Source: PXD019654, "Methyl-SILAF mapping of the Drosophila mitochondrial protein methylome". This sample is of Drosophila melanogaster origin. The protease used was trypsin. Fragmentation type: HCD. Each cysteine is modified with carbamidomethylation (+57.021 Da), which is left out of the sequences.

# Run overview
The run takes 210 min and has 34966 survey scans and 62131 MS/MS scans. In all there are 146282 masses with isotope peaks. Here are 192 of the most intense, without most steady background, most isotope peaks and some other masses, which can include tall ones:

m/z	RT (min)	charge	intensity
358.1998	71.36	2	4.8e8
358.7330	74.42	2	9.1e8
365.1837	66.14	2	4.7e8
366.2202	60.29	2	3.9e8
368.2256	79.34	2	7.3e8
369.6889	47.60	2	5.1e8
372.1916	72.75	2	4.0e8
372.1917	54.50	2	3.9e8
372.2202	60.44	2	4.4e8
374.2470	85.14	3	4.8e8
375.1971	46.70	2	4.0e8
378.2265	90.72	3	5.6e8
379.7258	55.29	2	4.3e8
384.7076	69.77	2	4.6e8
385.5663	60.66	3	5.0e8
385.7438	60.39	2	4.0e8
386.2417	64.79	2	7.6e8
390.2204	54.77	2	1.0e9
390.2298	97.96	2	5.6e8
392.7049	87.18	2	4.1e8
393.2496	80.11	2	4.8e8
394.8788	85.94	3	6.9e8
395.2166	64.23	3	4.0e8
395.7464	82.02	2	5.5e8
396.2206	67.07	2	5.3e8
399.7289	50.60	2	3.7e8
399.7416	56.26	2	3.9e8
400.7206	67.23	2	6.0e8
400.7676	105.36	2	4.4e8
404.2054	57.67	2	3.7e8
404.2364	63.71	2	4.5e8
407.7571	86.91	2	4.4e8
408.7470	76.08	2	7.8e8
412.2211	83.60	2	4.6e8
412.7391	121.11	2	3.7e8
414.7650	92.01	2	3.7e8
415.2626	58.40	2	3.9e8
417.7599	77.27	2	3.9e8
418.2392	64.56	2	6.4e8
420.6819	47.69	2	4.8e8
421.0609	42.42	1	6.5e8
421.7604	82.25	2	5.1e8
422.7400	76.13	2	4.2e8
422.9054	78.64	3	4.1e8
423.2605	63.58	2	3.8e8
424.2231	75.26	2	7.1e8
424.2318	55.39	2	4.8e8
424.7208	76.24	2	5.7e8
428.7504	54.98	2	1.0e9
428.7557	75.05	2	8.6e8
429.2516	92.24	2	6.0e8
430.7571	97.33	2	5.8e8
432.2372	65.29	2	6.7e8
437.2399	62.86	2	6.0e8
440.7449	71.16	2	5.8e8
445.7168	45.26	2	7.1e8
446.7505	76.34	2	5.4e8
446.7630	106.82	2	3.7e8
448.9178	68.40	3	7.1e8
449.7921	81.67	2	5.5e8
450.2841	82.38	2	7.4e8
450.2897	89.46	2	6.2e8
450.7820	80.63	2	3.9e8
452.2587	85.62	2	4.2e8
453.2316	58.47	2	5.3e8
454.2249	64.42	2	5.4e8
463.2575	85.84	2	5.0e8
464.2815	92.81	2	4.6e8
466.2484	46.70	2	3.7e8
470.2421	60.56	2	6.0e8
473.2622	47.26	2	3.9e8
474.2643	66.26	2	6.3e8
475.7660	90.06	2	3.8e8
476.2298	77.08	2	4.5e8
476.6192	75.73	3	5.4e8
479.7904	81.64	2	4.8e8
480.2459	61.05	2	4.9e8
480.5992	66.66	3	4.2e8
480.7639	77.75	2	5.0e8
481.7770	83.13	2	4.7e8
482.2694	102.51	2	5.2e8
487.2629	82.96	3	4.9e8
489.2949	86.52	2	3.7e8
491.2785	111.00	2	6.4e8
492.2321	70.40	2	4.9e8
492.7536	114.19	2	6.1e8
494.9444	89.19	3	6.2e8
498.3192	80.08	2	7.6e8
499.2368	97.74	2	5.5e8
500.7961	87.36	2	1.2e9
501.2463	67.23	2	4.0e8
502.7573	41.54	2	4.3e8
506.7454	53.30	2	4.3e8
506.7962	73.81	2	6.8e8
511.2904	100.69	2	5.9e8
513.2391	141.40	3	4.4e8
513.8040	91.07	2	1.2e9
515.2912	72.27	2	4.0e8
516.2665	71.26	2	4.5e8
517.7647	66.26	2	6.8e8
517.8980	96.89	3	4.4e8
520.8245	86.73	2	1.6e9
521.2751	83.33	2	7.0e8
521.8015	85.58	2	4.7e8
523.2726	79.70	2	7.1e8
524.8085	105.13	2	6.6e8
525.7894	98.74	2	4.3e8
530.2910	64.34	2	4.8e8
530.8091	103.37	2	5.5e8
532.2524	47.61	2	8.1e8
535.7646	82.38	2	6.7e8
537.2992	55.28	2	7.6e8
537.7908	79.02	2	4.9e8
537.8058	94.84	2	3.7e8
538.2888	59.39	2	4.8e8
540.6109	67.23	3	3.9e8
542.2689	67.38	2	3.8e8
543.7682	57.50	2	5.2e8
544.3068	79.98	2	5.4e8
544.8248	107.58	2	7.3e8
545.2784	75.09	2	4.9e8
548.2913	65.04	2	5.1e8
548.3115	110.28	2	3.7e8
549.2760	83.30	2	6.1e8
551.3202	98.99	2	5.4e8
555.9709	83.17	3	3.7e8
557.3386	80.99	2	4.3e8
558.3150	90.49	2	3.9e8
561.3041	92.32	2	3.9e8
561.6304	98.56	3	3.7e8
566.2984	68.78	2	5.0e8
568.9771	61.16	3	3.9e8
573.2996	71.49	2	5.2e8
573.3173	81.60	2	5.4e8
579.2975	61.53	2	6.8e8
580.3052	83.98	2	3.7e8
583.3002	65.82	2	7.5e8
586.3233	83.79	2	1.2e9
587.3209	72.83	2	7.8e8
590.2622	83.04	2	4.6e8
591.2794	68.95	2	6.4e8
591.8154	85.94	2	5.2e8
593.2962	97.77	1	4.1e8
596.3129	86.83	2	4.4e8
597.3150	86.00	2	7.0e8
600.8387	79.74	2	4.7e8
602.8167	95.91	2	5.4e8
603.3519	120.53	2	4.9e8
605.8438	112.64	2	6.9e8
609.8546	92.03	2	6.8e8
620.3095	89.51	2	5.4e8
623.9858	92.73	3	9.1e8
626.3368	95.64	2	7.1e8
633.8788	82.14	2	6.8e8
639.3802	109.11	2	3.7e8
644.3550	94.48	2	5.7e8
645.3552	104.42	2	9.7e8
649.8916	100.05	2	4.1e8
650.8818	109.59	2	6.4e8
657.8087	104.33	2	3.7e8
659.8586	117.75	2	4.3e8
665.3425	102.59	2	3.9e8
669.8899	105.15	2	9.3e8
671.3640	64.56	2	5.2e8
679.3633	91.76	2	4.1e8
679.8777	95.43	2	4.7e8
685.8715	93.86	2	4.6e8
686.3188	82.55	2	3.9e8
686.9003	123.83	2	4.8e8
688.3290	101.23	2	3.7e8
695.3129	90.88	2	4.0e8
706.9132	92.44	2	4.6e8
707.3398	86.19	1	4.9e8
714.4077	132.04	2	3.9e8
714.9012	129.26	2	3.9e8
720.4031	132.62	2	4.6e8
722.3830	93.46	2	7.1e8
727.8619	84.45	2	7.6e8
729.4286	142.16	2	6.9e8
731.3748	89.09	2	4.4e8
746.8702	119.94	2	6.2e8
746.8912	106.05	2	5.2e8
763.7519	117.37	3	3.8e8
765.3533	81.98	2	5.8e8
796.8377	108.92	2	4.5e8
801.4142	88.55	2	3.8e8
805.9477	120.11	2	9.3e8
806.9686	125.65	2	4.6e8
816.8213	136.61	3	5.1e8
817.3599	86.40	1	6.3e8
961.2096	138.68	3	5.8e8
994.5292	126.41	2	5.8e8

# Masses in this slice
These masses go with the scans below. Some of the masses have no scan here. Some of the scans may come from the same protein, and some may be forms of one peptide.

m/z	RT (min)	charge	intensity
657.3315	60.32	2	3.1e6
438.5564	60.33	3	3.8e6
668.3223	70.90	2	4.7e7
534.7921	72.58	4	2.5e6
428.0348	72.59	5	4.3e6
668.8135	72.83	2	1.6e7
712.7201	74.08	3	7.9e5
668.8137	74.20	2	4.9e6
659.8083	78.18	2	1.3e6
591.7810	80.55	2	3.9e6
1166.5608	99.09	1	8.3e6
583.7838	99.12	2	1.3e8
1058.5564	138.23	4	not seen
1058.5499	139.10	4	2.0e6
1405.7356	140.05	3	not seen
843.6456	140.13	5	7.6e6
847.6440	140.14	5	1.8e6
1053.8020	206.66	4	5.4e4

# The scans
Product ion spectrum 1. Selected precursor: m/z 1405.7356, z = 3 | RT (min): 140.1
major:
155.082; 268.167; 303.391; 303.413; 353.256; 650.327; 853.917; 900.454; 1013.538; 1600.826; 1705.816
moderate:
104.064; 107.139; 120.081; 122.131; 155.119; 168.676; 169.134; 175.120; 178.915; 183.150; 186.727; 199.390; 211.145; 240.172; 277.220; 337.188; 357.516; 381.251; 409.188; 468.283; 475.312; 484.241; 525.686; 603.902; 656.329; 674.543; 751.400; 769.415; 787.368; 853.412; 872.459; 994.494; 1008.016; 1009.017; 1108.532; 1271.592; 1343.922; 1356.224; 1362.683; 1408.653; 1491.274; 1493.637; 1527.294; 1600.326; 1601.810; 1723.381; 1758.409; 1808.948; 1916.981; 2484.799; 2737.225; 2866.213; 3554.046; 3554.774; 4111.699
Proposed peptides:
#1 LPGISETAMIFAGVDVTREPIPVLPTVHYNMGGVPTNYR picked at isotope +3 (prob. 90%)
Source protein: Succinate dehydrogenase [ubiquinone] flavoprotein subunit, mitochondrial (SdhA, Q94523)
Ion assignments: [(175.12, "y1"), (650.33, "y5"), (1108.53, "y10"), (1271.59, "y11"), (1408.65, "y12"), (1705.82, "y15"), (853.41, "y15++"), (1008.02, "y18++"), (1491.27, "y27++"), (1600.33, "y29++"), (211.15, "b2"), (268.17, "b3"), (381.25, "b4"), (468.28, "b5"), (769.42, "b8"), (900.45, "b9"), (1013.54, "b10"), (751.40, "b8-H2O"), (1723.38, "b33-H2O++"), (183.15, "a2"), (240.17, "a3"), (353.26, "a4"), (872.46, "a9"), (155.08, "int. PG"), (484.24, "int. PGISE"), (120.08, "Imm-F"), (853.92, "y15++ 13C"), (1600.83, "y29++ 13C")]

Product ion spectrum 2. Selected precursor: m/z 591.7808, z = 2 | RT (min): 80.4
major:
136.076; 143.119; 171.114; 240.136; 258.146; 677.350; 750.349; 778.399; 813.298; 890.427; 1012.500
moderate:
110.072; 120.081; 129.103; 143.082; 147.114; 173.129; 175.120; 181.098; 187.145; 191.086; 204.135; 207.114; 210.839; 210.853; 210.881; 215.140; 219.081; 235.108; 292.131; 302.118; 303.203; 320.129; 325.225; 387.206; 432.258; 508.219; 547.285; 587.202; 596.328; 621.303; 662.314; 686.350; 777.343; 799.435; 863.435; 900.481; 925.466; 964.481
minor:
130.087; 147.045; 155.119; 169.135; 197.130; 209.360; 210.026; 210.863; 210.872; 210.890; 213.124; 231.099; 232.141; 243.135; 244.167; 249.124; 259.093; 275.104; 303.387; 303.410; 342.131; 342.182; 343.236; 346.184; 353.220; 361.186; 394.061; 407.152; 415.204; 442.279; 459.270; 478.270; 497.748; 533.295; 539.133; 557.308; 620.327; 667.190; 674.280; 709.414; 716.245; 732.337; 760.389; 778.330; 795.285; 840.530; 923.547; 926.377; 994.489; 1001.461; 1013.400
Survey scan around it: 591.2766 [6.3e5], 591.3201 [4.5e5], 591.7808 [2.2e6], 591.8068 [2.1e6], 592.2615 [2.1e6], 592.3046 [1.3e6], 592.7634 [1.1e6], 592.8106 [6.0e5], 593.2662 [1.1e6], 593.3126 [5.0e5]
Proposed peptides:
#1 SMTIEIM[+15.9949]EGR (prob. 90%)
Source protein: Succinate dehydrogenase [ubiquinone] flavoprotein subunit, mitochondrial (SdhA, Q94523)
Ion assignments: [(175.12, "y1"), (232.14, "y2"), (361.19, "y3"), (508.22, "y4"), (621.30, "y5"), (750.35, "y6"), (863.44, "y7"), (964.48, "y8"), (219.08, "b2"), (320.13, "b3"), (557.31, "y5-CH4SO"), (686.35, "y6-CH4SO"), (732.34, "y6-H2O"), (799.44, "y7-CH4SO"), (900.48, "y8-CH4SO"), (302.12, "b3-H2O"), (415.20, "b4-H2O"), (191.09, "a2"), (292.13, "a3")]
Likely also present: GISFTGSTEVGK, charge 2, m/z 591.81; its peaks: y1 147.11, b2 171.11, y2 204.14, b3 258.15, y3 303.20, y5 533.30, y6 620.33, y7 677.35, y8 778.40, y9 925.47, y10 1012.50

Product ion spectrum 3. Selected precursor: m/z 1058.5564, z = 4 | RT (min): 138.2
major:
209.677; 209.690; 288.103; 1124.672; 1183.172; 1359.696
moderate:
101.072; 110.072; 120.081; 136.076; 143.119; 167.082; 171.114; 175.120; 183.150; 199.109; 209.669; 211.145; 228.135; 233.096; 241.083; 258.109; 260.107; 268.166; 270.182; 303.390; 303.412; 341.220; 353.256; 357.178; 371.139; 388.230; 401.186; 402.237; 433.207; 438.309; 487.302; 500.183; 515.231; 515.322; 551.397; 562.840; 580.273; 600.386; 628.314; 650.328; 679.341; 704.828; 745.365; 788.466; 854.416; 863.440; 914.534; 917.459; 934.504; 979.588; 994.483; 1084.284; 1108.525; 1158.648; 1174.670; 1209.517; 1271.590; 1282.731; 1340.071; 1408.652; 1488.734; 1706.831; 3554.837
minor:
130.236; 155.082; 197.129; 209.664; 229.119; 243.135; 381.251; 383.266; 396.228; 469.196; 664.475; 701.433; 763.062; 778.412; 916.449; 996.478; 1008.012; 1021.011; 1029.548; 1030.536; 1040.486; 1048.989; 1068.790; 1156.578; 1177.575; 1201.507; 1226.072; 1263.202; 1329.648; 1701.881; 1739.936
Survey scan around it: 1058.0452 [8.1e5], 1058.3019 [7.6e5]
Proposed peptides:
#1 LPGISETAM[+15.9949]IFAGVDVTREPIPVLPTVHYNMGGVPTNYR picked at isotope +3 (prob. 90%)
Source protein: Succinate dehydrogenase [ubiquinone] flavoprotein subunit, mitochondrial (SdhA, Q94523)
Ion assignments: [(175.12, "y1"), (650.33, "y5"), (863.44, "y8"), (994.48, "y9"), (1108.53, "y10"), (1271.59, "y11"), (1408.65, "y12"), (704.83, "y12++"), (1008.01, "y18++"), (211.15, "b2"), (268.17, "b3"), (381.25, "b4"), (916.45, "b9"), (183.15, "a2"), (353.26, "a4"), (110.07, "Imm-H"), (120.08, "Imm-F"), (136.08, "Imm-Y"), (917.46, "b9 13C")]

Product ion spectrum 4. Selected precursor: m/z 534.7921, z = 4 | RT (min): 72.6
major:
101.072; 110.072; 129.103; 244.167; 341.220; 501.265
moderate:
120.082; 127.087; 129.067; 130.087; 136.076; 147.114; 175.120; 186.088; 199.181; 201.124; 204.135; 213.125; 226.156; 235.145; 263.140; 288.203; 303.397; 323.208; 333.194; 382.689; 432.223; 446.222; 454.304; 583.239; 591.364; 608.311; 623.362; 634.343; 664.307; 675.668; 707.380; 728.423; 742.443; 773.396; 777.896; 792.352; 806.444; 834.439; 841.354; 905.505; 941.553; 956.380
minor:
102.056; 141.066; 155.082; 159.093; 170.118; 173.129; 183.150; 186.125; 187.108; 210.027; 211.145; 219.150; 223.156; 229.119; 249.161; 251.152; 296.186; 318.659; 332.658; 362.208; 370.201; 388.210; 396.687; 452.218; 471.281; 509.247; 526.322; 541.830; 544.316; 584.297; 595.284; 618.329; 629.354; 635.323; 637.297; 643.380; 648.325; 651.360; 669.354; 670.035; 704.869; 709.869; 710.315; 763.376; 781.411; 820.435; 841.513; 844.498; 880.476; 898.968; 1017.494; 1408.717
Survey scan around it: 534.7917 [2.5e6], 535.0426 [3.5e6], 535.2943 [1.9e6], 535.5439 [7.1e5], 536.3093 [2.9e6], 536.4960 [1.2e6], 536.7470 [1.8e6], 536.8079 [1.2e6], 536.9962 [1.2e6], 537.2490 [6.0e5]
Proposed peptides:
#1 GAGPEKDHVYLQLHHLPPK (prob. 99%)
Source protein: Succinate dehydrogenase [ubiquinone] flavoprotein subunit, mitochondrial (SdhA, Q94523)
Ion assignments: [(147.11, "y1"), (244.17, "y2"), (341.22, "y3"), (454.30, "y4"), (591.36, "y5"), (296.19, "y5++"), (728.42, "y6"), (841.51, "y7"), (541.83, "y9++"), (623.36, "y10++"), (670.04, "y17+++"), (129.07, "b2"), (186.09, "b3"), (396.69, "b8++"), (446.22, "b9++"), (584.30, "b11++"), (648.33, "b12++"), (1408.72, "b13"), (704.87, "b13++"), (773.40, "b14++"), (129.10, "y1-H2O"), (130.09, "y1-NH3"), (226.16, "y2-H2O"), (323.21, "y3-H2O"), (637.30, "b7-H2O"), (101.07, "a2"), (127.09, "int. GP-CO"), (155.08, "int. GP"), (183.15, "int. LP-CO"), (211.15, "int. LP"), (223.16, "int. LH-CO"), (235.15, "int. VY-CO"), (251.15, "int. LH"), (263.14, "int. VY"), (388.21, "int. LHH"), (102.06, "Imm-E"), (110.07, "Imm-H"), (136.08, "Imm-Y")]

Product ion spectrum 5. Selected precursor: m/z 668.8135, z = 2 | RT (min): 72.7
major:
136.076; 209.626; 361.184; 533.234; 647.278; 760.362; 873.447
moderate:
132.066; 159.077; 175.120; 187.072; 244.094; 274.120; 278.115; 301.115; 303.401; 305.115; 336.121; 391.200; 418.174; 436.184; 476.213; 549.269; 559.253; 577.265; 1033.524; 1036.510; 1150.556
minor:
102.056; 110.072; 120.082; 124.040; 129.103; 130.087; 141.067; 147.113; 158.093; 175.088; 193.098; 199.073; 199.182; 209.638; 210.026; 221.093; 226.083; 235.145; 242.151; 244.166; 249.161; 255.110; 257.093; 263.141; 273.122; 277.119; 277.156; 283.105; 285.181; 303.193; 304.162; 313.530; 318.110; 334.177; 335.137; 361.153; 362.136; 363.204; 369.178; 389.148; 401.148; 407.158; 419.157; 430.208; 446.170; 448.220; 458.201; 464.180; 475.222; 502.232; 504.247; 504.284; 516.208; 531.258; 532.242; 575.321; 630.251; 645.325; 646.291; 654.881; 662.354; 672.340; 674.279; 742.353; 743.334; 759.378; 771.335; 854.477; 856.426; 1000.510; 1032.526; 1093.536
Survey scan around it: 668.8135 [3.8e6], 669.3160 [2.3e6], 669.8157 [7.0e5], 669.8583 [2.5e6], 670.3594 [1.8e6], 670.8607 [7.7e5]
Proposed peptides:
#1 GEGGYLINGN[+0.9840]GER (prob. 99%)
Source protein: Succinate dehydrogenase [ubiquinone] flavoprotein subunit, mitochondrial (SdhA, Q94523)
Ion assignments: [(175.12, "y1"), (304.16, "y2"), (361.18, "y3"), (476.21, "y4"), (533.23, "y5"), (647.28, "y6"), (760.36, "y7"), (873.45, "y8"), (1036.51, "y9"), (1093.54, "y10"), (1150.56, "y11"), (187.07, "b2"), (244.09, "b3"), (301.12, "b4"), (464.18, "b5"), (577.27, "b6"), (158.09, "y1-NH3"), (458.20, "y4-H2O"), (516.21, "y5-NH3"), (630.25, "y6-NH3"), (742.35, "y7-H2O"), (743.33, "y7-NH3"), (856.43, "y8-NH3"), (226.08, "b3-H2O"), (283.11, "b4-H2O"), (446.17, "b5-H2O"), (559.25, "b6-H2O"), (672.34, "b7-H2O"), (159.08, "a2"), (273.12, "a4"), (436.18, "a5"), (549.27, "a6"), (193.10, "int. GY-CO"), (221.09, "int. GY"), (249.16, "int. YL-CO"), (277.16, "int. YL"), (278.12, "int. GGY"), (334.18, "int. GYL"), (391.20, "int. GGYL"), (407.16, "int. EGGY"), (504.28, "int. YLIN"), (102.06, "Imm-E"), (136.08, "Imm-Y")]

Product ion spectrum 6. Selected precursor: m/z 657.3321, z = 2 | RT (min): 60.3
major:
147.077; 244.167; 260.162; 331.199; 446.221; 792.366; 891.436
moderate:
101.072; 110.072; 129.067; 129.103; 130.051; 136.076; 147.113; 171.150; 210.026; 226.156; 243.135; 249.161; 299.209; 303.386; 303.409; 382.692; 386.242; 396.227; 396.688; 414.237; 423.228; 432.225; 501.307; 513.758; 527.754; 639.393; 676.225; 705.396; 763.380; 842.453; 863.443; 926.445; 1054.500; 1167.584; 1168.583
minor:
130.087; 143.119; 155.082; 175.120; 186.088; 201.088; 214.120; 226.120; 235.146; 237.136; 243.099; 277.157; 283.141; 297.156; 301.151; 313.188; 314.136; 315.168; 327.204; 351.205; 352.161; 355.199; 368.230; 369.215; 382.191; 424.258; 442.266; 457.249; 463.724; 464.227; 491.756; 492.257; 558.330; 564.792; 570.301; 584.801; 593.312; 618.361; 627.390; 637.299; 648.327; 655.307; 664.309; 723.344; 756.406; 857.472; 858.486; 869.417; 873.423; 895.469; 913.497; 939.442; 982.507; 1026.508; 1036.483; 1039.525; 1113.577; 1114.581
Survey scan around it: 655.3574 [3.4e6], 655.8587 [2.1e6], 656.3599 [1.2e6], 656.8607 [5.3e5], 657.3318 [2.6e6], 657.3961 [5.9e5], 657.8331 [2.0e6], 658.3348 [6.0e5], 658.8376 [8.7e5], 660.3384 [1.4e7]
Against scan 4, the neutral mass is about 822.49 Da lighter. Recurring here: that scan's b2, b3, b8++ and b9++.
Proposed peptides:
#1 GAGPEKDHVYLQ (prob. 99%)
Source protein: Succinate dehydrogenase [ubiquinone] flavoprotein subunit, mitochondrial (SdhA, Q94523)
Ion assignments: [(147.08, "y1"), (260.16, "y2"), (423.23, "y3"), (564.79, "y9++"), (129.07, "b2"), (186.09, "b3"), (283.14, "b4"), (655.31, "b7"), (792.37, "b8"), (396.69, "b8++"), (891.44, "b9"), (446.22, "b9++"), (1054.50, "b10"), (527.75, "b10++"), (1167.58, "b11"), (130.05, "y1-NH3"), (243.14, "y2-NH3"), (637.30, "b7-H2O"), (873.42, "b9-H2O"), (1036.48, "b10-H2O"), (101.07, "a2"), (863.44, "a9"), (1026.51, "a10"), (648.33, "precursor-H2O++"), (155.08, "int. GP"), (226.12, "int. AGP"), (237.14, "int. HV"), (249.16, "int. YL-CO"), (277.16, "int. YL"), (352.16, "int. DHV"), (355.20, "int. PEK"), (110.07, "Imm-H"), (136.08, "Imm-Y"), (1168.58, "b11 13C")]

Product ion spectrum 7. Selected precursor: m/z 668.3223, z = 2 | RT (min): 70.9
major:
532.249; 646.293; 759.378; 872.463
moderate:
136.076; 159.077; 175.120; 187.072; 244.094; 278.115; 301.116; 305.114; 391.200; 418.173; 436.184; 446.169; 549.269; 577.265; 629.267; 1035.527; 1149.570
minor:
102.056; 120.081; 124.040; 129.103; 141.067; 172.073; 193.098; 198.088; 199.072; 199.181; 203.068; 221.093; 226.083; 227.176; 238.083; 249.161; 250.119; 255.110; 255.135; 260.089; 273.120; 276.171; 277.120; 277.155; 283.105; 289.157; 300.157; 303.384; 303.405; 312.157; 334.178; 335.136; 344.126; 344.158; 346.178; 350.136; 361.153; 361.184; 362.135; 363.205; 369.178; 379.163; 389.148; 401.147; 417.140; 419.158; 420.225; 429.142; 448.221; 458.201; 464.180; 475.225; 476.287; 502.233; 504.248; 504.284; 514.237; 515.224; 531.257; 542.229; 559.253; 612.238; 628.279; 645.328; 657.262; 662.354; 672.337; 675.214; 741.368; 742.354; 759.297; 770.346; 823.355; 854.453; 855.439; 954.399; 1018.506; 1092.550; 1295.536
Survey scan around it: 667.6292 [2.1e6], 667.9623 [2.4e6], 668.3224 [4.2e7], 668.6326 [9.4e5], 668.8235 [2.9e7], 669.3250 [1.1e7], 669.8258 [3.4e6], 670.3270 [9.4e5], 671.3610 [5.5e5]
Relative to scan 5, this peptide measures about 0.98 Da lighter. Shared peaks include scan 5's b2, b3, b4, b5, b6, y1 and y3. Moved by the same mass: scan 5's y4 to 475.23, y5 to 532.25, y6 to 646.29, y7 to 759.38, y8 to 872.46.
Proposed peptides:
#1 GEGGYLINGNGER (prob. 99%)
Source protein: Succinate dehydrogenase [ubiquinone] flavoprotein subunit, mitochondrial (SdhA, Q94523)
Ion assignments: [(175.12, "y1"), (361.18, "y3"), (475.23, "y4"), (532.25, "y5"), (646.29, "y6"), (759.38, "y7"), (872.46, "y8"), (1035.53, "y9"), (1092.55, "y10"), (1149.57, "y11"), (187.07, "b2"), (244.09, "b3"), (301.12, "b4"), (464.18, "b5"), (577.27, "b6"), (344.16, "y3-NH3"), (458.20, "y4-NH3"), (514.24, "y5-H2O"), (515.22, "y5-NH3"), (628.28, "y6-H2O"), (629.27, "y6-NH3"), (741.37, "y7-H2O"), (742.35, "y7-NH3"), (854.45, "y8-H2O"), (855.44, "y8-NH3"), (1018.51, "y9-NH3"), (226.08, "b3-H2O"), (283.11, "b4-H2O"), (446.17, "b5-H2O"), (559.25, "b6-H2O"), (672.34, "b7-H2O"), (159.08, "a2"), (273.12, "a4"), (436.18, "a5"), (549.27, "a6"), (172.07, "int. NG"), (193.10, "int. GY-CO"), (199.18, "int. LI-CO"), (221.09, "int. GY"), (227.18, "int. LI"), (249.16, "int. YL-CO"), (277.16, "int. YL"), (278.12, "int. GGY"), (334.18, "int. GYL"), (391.20, "int. GGYL"), (504.28, "int. YLIN"), (102.06, "Imm-E"), (136.08, "Imm-Y")]

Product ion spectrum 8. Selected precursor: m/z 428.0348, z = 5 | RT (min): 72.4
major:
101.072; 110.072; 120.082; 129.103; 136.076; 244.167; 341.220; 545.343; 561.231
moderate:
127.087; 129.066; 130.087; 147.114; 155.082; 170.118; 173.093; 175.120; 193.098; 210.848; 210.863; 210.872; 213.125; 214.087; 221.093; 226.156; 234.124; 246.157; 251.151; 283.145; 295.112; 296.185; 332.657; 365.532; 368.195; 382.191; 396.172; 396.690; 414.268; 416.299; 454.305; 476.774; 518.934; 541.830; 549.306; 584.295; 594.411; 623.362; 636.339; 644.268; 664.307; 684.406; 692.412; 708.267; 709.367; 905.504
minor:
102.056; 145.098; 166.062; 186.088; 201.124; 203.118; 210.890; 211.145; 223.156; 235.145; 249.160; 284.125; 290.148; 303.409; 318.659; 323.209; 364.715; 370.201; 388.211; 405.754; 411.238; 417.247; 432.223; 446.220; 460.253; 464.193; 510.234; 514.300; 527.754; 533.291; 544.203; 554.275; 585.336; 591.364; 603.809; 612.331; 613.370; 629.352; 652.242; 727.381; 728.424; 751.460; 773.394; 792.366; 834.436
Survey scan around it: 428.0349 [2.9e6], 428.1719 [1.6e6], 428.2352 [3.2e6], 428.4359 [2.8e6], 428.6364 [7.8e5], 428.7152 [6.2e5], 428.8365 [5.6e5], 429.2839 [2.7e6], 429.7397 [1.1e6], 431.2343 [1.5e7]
The same neutral mass as scan 4, at another charge and at about the same time. The peaks in common include scan 4's y2, y3, y4, y5, y5++, y6, y9++ and y10++.
Proposed peptides:
#1 GAGPEKDHVYLQLHHLPPK (prob. 99%)
Source protein: Succinate dehydrogenase [ubiquinone] flavoprotein subunit, mitochondrial (SdhA, Q94523)
Ion assignments: [(147.11, "y1"), (244.17, "y2"), (341.22, "y3"), (454.31, "y4"), (591.36, "y5"), (296.19, "y5++"), (728.42, "y6"), (364.72, "y6++"), (541.83, "y9++"), (623.36, "y10++"), (129.07, "b2"), (186.09, "b3"), (283.15, "b4"), (792.37, "b8"), (396.69, "b8++"), (446.22, "b9++"), (527.75, "b10++"), (584.30, "b11++"), (773.39, "b14++"), (129.10, "y1-H2O"), (130.09, "y1-NH3"), (226.16, "y2-H2O"), (323.21, "y3-H2O"), (476.77, "y8-NH3++"), (101.07, "a2"), (127.09, "int. GP-CO"), (155.08, "int. GP"), (211.15, "int. LP"), (223.16, "int. LH-CO"), (251.15, "int. LH"), (284.13, "int. GPE"), (388.21, "int. LHH"), (510.23, "int. EKDH"), (102.06, "Imm-E"), (110.07, "Imm-H"), (136.08, "Imm-Y")]

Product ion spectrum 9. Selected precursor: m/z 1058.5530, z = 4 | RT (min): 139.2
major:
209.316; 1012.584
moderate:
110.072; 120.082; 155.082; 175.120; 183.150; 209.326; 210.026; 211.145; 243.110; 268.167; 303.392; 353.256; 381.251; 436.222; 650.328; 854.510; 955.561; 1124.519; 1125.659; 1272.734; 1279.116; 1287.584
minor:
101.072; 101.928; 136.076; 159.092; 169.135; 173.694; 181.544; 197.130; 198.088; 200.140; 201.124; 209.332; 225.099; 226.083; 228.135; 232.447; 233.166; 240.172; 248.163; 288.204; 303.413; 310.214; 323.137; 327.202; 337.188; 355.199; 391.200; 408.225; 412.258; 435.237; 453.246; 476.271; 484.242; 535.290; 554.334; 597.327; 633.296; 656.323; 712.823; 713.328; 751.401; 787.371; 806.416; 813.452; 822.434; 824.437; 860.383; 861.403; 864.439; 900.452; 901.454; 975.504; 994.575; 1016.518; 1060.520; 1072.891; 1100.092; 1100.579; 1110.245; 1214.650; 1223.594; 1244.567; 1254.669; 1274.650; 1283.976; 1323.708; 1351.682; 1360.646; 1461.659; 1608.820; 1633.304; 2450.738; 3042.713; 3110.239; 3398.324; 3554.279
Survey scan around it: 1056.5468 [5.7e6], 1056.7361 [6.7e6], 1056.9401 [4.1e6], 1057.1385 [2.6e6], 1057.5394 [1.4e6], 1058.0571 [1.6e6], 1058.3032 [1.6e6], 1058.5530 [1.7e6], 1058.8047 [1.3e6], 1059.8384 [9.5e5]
Proposed peptides:
#1 LPGISETAMIFAGVDVTREPIPVLPTVHYNM[+15.9949]GGVPTNYR picked at isotope +3 (prob. 90%)
Source protein: Succinate dehydrogenase [ubiquinone] flavoprotein subunit, mitochondrial (SdhA, Q94523)
Ion assignments: [(175.12, "y1"), (650.33, "y5"), (806.42, "y7"), (1124.52, "y10"), (1287.58, "y11"), (712.82, "y12++"), (861.40, "y15++"), (1110.25, "y30+++"), (211.15, "b2"), (268.17, "b3"), (381.25, "b4"), (597.33, "b6"), (900.45, "b9"), (633.30, "y5-NH3"), (1060.52, "y10-CH4SO"), (1360.65, "y12-CH4SO"), (751.40, "b8-H2O"), (183.15, "a2"), (240.17, "a3"), (353.26, "a4"), (228.14, "int. AGV"), (310.21, "int. IPV"), (355.20, "int. PGIS"), (435.24, "int. PTVH"), (484.24, "int. PGISE"), (110.07, "Imm-H"), (120.08, "Imm-F"), (136.08, "Imm-Y"), (713.33, "y12++ 13C"), (901.45, "b9 13C")]

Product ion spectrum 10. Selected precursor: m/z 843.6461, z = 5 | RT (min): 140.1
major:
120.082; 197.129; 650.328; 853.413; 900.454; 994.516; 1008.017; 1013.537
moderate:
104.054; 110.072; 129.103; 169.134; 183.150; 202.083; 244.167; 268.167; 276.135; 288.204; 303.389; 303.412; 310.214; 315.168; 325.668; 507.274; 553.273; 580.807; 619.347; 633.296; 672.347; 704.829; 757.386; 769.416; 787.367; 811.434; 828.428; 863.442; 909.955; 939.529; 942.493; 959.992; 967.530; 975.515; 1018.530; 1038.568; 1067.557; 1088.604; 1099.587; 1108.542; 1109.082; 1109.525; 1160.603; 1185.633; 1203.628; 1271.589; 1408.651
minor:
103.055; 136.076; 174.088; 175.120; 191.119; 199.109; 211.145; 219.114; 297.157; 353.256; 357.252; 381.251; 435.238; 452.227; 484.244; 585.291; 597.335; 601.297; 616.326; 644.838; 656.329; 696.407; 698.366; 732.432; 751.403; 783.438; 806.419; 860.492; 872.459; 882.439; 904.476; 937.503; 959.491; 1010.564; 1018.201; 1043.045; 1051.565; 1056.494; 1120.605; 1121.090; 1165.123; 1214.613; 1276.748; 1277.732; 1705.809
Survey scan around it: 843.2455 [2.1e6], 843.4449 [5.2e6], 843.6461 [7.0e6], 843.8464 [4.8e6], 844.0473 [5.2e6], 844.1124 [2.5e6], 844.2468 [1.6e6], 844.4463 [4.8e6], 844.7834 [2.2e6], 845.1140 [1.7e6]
Proposed peptides:
#1 LPGISETAMIFAGVDVTREPIPVLPTVHYNMGGVPTNYR picked at isotope +2 (prob. 90%)
#2 PLGISETAMIFAGVDVTREPIPVLPTVHYNMGGVPTNYR picked at isotope +2 (prob. 5%)
The order of two neighbouring residues is in doubt.
Source protein: Succinate dehydrogenase [ubiquinone] flavoprotein subunit, mitochondrial (SdhA, Q94523)
Ion assignments for the leading candidate: [(175.12, "y1"), (452.23, "y3"), (553.27, "y4"), (650.33, "y5"), (325.67, "y5++"), (806.42, "y7"), (863.44, "y8"), (1271.59, "y11"), (1408.65, "y12"), (704.83, "y12++"), (1705.81, "y15"), (853.41, "y15++"), (909.96, "y16++"), (959.49, "y17++"), (1008.02, "y18++"), (672.35, "y18+++"), (942.49, "y25+++"), (975.52, "y26+++"), (1018.20, "y28+++"), (211.15, "b2"), (268.17, "b3"), (381.25, "b4"), (769.42, "b8"), (900.45, "b9"), (1013.54, "b10"), (1160.60, "b11"), (994.52, "b19++"), (1043.05, "b20++"), (1099.59, "b21++"), (633.30, "y5-NH3"), (751.40, "b8-H2O"), (882.44, "b9-H2O"), (183.15, "a2"), (353.26, "a4"), (872.46, "a9"), (169.13, "int. PV-CO"), (191.12, "int. FA-CO"), (197.13, "int. PV"), (199.11, "int. PT"), (219.11, "int. FA"), (276.14, "int. FAG"), (310.21, "int. IPV"), (435.24, "int. PTVH"), (484.24, "int. PGISE"), (585.29, "int. PGISET"), (104.05, "Imm-M"), (110.07, "Imm-H"), (120.08, "Imm-F"), (136.08, "Imm-Y"), (959.99, "y17++ 13C"), (1018.53, "y28+++ 13C")]

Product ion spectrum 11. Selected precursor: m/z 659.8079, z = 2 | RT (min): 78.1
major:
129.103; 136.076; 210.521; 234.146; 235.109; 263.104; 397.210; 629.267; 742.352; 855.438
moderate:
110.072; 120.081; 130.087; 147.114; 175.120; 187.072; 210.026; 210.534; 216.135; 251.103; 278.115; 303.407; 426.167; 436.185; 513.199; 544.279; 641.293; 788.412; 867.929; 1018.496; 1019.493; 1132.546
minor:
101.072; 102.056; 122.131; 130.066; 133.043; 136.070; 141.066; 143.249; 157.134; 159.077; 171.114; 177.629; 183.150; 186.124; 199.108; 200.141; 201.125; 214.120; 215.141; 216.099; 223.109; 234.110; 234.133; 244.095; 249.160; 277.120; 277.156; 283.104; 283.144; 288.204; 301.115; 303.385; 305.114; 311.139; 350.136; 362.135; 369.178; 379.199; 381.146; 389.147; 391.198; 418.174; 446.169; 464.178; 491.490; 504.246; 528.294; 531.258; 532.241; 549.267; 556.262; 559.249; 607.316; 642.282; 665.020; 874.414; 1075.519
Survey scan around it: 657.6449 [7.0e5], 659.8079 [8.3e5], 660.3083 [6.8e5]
Relative to scan 7, this peptide measures about 17.03 Da lighter. Recurring here: that scan's b2, b3, b4, b5 and y1. Shifted by that mass: scan 7's y6 to 629.27, y7 to 742.35, y8 to 855.44, y9 to 1018.50, y10 to 1075.52.
Proposed peptides:
#1 GEGGYLIN[-17.0265]GNGER (prob. 55%)
#2 GEGGYLINGN[-17.0265]GER (prob. 15%)
The peaks do not settle the modification site.
Source protein: Succinate dehydrogenase [ubiquinone] flavoprotein subunit, mitochondrial (SdhA, Q94523), if the peptide is right
Ion assignments for the leading candidate: [(175.12, "y1"), (629.27, "y6"), (742.35, "y7"), (855.44, "y8"), (1018.50, "y9"), (1075.52, "y10"), (1132.55, "y11"), (187.07, "b2"), (244.10, "b3"), (301.12, "b4"), (464.18, "b5"), (283.10, "b4-H2O"), (446.17, "b5-H2O"), (559.25, "b6-H2O"), (159.08, "a2"), (216.10, "a3"), (436.19, "a5"), (278.12, "int. GGY"), (391.20, "int. GGYL"), (102.06, "Imm-E"), (136.08, "Imm-Y"), (1019.49, "y9 13C")]

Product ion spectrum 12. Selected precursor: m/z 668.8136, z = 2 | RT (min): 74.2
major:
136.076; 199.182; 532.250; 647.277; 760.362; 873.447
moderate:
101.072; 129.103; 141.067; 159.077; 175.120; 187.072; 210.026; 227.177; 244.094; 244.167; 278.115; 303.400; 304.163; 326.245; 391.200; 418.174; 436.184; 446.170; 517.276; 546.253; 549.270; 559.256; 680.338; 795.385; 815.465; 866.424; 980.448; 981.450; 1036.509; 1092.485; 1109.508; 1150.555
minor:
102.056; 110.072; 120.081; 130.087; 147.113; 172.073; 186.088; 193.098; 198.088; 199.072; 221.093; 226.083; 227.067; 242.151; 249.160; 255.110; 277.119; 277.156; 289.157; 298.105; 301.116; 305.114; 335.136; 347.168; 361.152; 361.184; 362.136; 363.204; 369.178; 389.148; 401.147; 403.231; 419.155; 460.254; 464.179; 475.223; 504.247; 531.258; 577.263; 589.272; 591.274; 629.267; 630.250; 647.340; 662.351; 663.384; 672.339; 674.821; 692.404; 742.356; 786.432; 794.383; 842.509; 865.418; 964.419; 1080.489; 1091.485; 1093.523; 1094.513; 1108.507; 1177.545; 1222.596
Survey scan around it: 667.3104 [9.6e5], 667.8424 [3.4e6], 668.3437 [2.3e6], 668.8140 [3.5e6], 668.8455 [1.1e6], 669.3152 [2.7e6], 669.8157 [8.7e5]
The same precursor as scan 5, but 2 min later. A modification may sit on another residue here, which would move the fragments between the two sites. Recurring here: scan 5's y2, y3, y6, y7, y8, y9, y10 and y11.
Proposed peptides:
#1 GEGGYLIN[+0.9840]GNGER (prob. 99%)
Source protein: Succinate dehydrogenase [ubiquinone] flavoprotein subunit, mitochondrial (SdhA, Q94523)
Ion assignments: [(175.12, "y1"), (304.16, "y2"), (361.18, "y3"), (475.22, "y4"), (532.25, "y5"), (647.28, "y6"), (760.36, "y7"), (873.45, "y8"), (1036.51, "y9"), (1093.52, "y10"), (1150.56, "y11"), (187.07, "b2"), (244.09, "b3"), (301.12, "b4"), (464.18, "b5"), (577.26, "b6"), (629.27, "y6-H2O"), (630.25, "y6-NH3"), (742.36, "y7-H2O"), (226.08, "b3-H2O"), (446.17, "b5-H2O"), (559.26, "b6-H2O"), (672.34, "b7-H2O"), (159.08, "a2"), (436.18, "a5"), (549.27, "a6"), (172.07, "int. GN"), (193.10, "int. GY-CO"), (199.18, "int. LI-CO"), (221.09, "int. GY"), (227.18, "int. LI"), (249.16, "int. YL-CO"), (277.16, "int. YL"), (278.12, "int. GGY"), (391.20, "int. GGYL"), (102.06, "Imm-E"), (136.08, "Imm-Y")]

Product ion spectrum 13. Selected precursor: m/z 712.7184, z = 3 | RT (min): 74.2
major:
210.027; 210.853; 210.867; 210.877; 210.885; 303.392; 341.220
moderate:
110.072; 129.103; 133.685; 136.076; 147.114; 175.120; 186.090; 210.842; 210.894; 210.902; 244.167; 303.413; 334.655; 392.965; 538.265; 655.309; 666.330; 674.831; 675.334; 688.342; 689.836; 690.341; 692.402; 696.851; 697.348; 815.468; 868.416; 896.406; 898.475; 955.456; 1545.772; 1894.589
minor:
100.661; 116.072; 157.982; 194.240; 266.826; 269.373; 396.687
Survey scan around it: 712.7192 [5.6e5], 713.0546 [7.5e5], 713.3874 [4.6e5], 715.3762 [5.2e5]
The same neutral mass as scan 8, in a different charge state, but 2 min later. The peaks in common include that scan's b3, b8++, y1, y2 and y3.
Proposed peptides:
#1 GAGPEKDHVYLQLHHLPPK (prob. 90%)
Source protein: Succinate dehydrogenase [ubiquinone] flavoprotein subunit, mitochondrial (SdhA, Q94523)
Ion assignments: [(147.11, "y1"), (244.17, "y2"), (341.22, "y3"), (186.09, "b3"), (655.31, "b7"), (396.69, "b8++"), (1545.77, "b14"), (898.48, "b16++"), (129.10, "y1-H2O"), (110.07, "Imm-H"), (136.08, "Imm-Y")]

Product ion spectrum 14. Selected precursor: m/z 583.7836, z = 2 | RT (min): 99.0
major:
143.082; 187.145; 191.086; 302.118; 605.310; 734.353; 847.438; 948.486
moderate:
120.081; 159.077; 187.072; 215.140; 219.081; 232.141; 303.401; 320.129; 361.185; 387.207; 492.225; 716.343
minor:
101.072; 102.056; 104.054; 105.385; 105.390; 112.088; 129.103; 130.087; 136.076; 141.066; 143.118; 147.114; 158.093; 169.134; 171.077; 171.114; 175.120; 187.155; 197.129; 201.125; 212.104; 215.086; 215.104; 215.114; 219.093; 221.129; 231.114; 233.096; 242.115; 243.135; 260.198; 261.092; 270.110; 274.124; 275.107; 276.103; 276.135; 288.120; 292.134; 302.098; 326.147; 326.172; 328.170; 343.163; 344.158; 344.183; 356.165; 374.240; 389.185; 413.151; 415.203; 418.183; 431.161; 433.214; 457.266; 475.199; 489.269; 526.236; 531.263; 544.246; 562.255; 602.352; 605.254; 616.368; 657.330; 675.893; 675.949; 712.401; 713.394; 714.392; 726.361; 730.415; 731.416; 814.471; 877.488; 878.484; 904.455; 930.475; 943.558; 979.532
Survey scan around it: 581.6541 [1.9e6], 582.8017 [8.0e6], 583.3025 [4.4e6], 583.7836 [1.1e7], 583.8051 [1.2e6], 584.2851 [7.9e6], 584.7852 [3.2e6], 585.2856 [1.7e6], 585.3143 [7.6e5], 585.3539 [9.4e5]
Against scan 2, the neutral mass is about 15.99 Da lighter. Recurring here: that scan's b2, b3, y1, y2 and y3. Moved by the same mass: scan 2's y4 to 492.23, y5 to 605.31, y6 to 734.35, y7 to 847.44, y8 to 948.49.
Proposed peptides:
#1 SMTIEIMEGR (prob. 99%)
Source protein: Succinate dehydrogenase [ubiquinone] flavoprotein subunit, mitochondrial (SdhA, Q94523)
Ion assignments: [(175.12, "y1"), (232.14, "y2"), (361.19, "y3"), (492.23, "y4"), (605.31, "y5"), (734.35, "y6"), (847.44, "y7"), (948.49, "y8"), (219.08, "b2"), (320.13, "b3"), (433.21, "b4"), (562.26, "b5"), (158.09, "y1-NH3"), (215.11, "y2-NH3"), (344.16, "y3-NH3"), (475.20, "y4-NH3"), (716.34, "y6-H2O"), (930.48, "y8-H2O"), (531.26, "y9-H2O++"), (302.12, "b3-H2O"), (415.20, "b4-H2O"), (544.25, "b5-H2O"), (657.33, "b6-H2O"), (191.09, "a2"), (292.13, "a3"), (187.15, "int. TI-CO"), (197.13, "int. TI-H2O"), (215.09, "int. MT-H2O"), (215.14, "int. TI"), (233.10, "int. MT"), (243.14, "int. IE"), (261.09, "int. ME"), (326.17, "int. TIE-H2O"), (344.18, "int. TIE"), (457.27, "int. TIEI"), (102.06, "Imm-E"), (104.05, "Imm-M"), (112.09, "Imm-R-NH3")]
Likely also present: DATFQLDNLK, charge 2, m/z 582.80; its peaks: y1 147.11, b2 187.07, y2 260.20, b3 288.12, y3 374.24, y4 489.27, y5 602.35, y6 730.42, y7 877.49

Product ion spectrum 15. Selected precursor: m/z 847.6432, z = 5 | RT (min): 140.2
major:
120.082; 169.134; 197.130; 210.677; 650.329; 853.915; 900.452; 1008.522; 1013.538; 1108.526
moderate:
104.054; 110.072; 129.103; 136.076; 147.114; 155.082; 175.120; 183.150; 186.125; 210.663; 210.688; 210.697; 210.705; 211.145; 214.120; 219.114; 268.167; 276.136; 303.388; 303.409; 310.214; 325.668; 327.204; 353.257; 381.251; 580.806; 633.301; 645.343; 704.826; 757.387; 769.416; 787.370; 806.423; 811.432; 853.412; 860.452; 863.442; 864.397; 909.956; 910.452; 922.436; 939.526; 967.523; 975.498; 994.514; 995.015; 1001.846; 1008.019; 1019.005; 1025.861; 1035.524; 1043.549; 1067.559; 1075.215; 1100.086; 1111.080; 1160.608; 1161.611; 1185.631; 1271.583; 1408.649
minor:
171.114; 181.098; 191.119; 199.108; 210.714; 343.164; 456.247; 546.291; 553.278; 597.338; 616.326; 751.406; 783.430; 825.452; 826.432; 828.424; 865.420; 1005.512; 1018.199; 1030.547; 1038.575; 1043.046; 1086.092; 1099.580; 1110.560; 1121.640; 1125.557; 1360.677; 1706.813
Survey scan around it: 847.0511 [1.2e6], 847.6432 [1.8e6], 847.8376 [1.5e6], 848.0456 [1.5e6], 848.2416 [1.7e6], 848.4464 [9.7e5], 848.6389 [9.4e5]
Proposed peptides: no confident match

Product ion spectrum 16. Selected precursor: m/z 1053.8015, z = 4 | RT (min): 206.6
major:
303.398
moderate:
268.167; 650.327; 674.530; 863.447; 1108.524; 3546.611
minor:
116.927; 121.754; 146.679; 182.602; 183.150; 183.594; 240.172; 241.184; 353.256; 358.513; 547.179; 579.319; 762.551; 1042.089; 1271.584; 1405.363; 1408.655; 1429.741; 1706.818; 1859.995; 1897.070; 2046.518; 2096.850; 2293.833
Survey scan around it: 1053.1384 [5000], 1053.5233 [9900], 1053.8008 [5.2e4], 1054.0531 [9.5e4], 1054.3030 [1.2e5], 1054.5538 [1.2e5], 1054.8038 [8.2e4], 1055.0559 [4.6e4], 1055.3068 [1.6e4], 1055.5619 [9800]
Proposed peptides:
#1 LPGISETAMIFAGVDVTREPIPVLPTVHYNMGGVPTNYR (prob. 60%)
Source protein: Succinate dehydrogenase [ubiquinone] flavoprotein subunit, mitochondrial (SdhA, Q94523), if the peptide is right
Ion assignments: [(650.33, "y5"), (863.45, "y8"), (1108.52, "y10"), (1271.58, "y11"), (1408.66, "y12"), (268.17, "b3"), (579.32, "b6-H2O"), (183.15, "a2"), (240.17, "a3")]

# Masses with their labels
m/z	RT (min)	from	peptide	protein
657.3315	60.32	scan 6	GAGPEKDHVYLQ	SdhA
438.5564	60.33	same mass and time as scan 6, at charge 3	GAGPEKDHVYLQ	SdhA
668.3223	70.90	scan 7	GEGGYLINGNGER	SdhA
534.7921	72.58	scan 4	GAGPEKDHVYLQLHHLPPK	SdhA
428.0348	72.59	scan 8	GAGPEKDHVYLQLHHLPPK	SdhA
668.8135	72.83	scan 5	GEGGYLINGN[+0.9840]GER	SdhA
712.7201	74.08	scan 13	GAGPEKDHVYLQLHHLPPK	SdhA
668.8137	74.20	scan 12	GEGGYLIN[+0.9840]GNGER	SdhA
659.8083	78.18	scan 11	GEGGYLIN[-17.0265]GNGER (uncertain)	SdhA, if the peptide is right
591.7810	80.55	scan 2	SMTIEIM[+15.9949]EGR	SdhA
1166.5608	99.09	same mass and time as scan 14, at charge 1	SMTIEIMEGR	SdhA
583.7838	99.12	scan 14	SMTIEIMEGR	SdhA
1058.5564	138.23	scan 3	LPGISETAM[+15.9949]IFAGVDVTREPIPVLPTVHYNMGGVPTNYR picked at isotope +3	SdhA
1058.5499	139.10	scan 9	LPGISETAMIFAGVDVTREPIPVLPTVHYNM[+15.9949]GGVPTNYR picked at isotope +3	SdhA
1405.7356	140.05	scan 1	LPGISETAMIFAGVDVTREPIPVLPTVHYNMGGVPTNYR picked at isotope +3	SdhA
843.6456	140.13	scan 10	LPGISETAMIFAGVDVTREPIPVLPTVHYNMGGVPTNYR picked at isotope +2	SdhA
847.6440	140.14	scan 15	unlabelled	-
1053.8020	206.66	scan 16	LPGISETAMIFAGVDVTREPIPVLPTVHYNMGGVPTNYR (uncertain)	SdhA, if the peptide is right

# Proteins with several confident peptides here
- Scans 1, 2, 3, 4, 5, 6, 7, 8, 9, 10, 12, 13 and 14: 5 peptides of Succinate dehydrogenase [ubiquinone] flavoprotein subunit, mitochondrial (SdhA, Q94523). These scans cover residues 310-322, 343-371 and 377-415 of its 661 residues. Scans 11 and 16 may belong here too.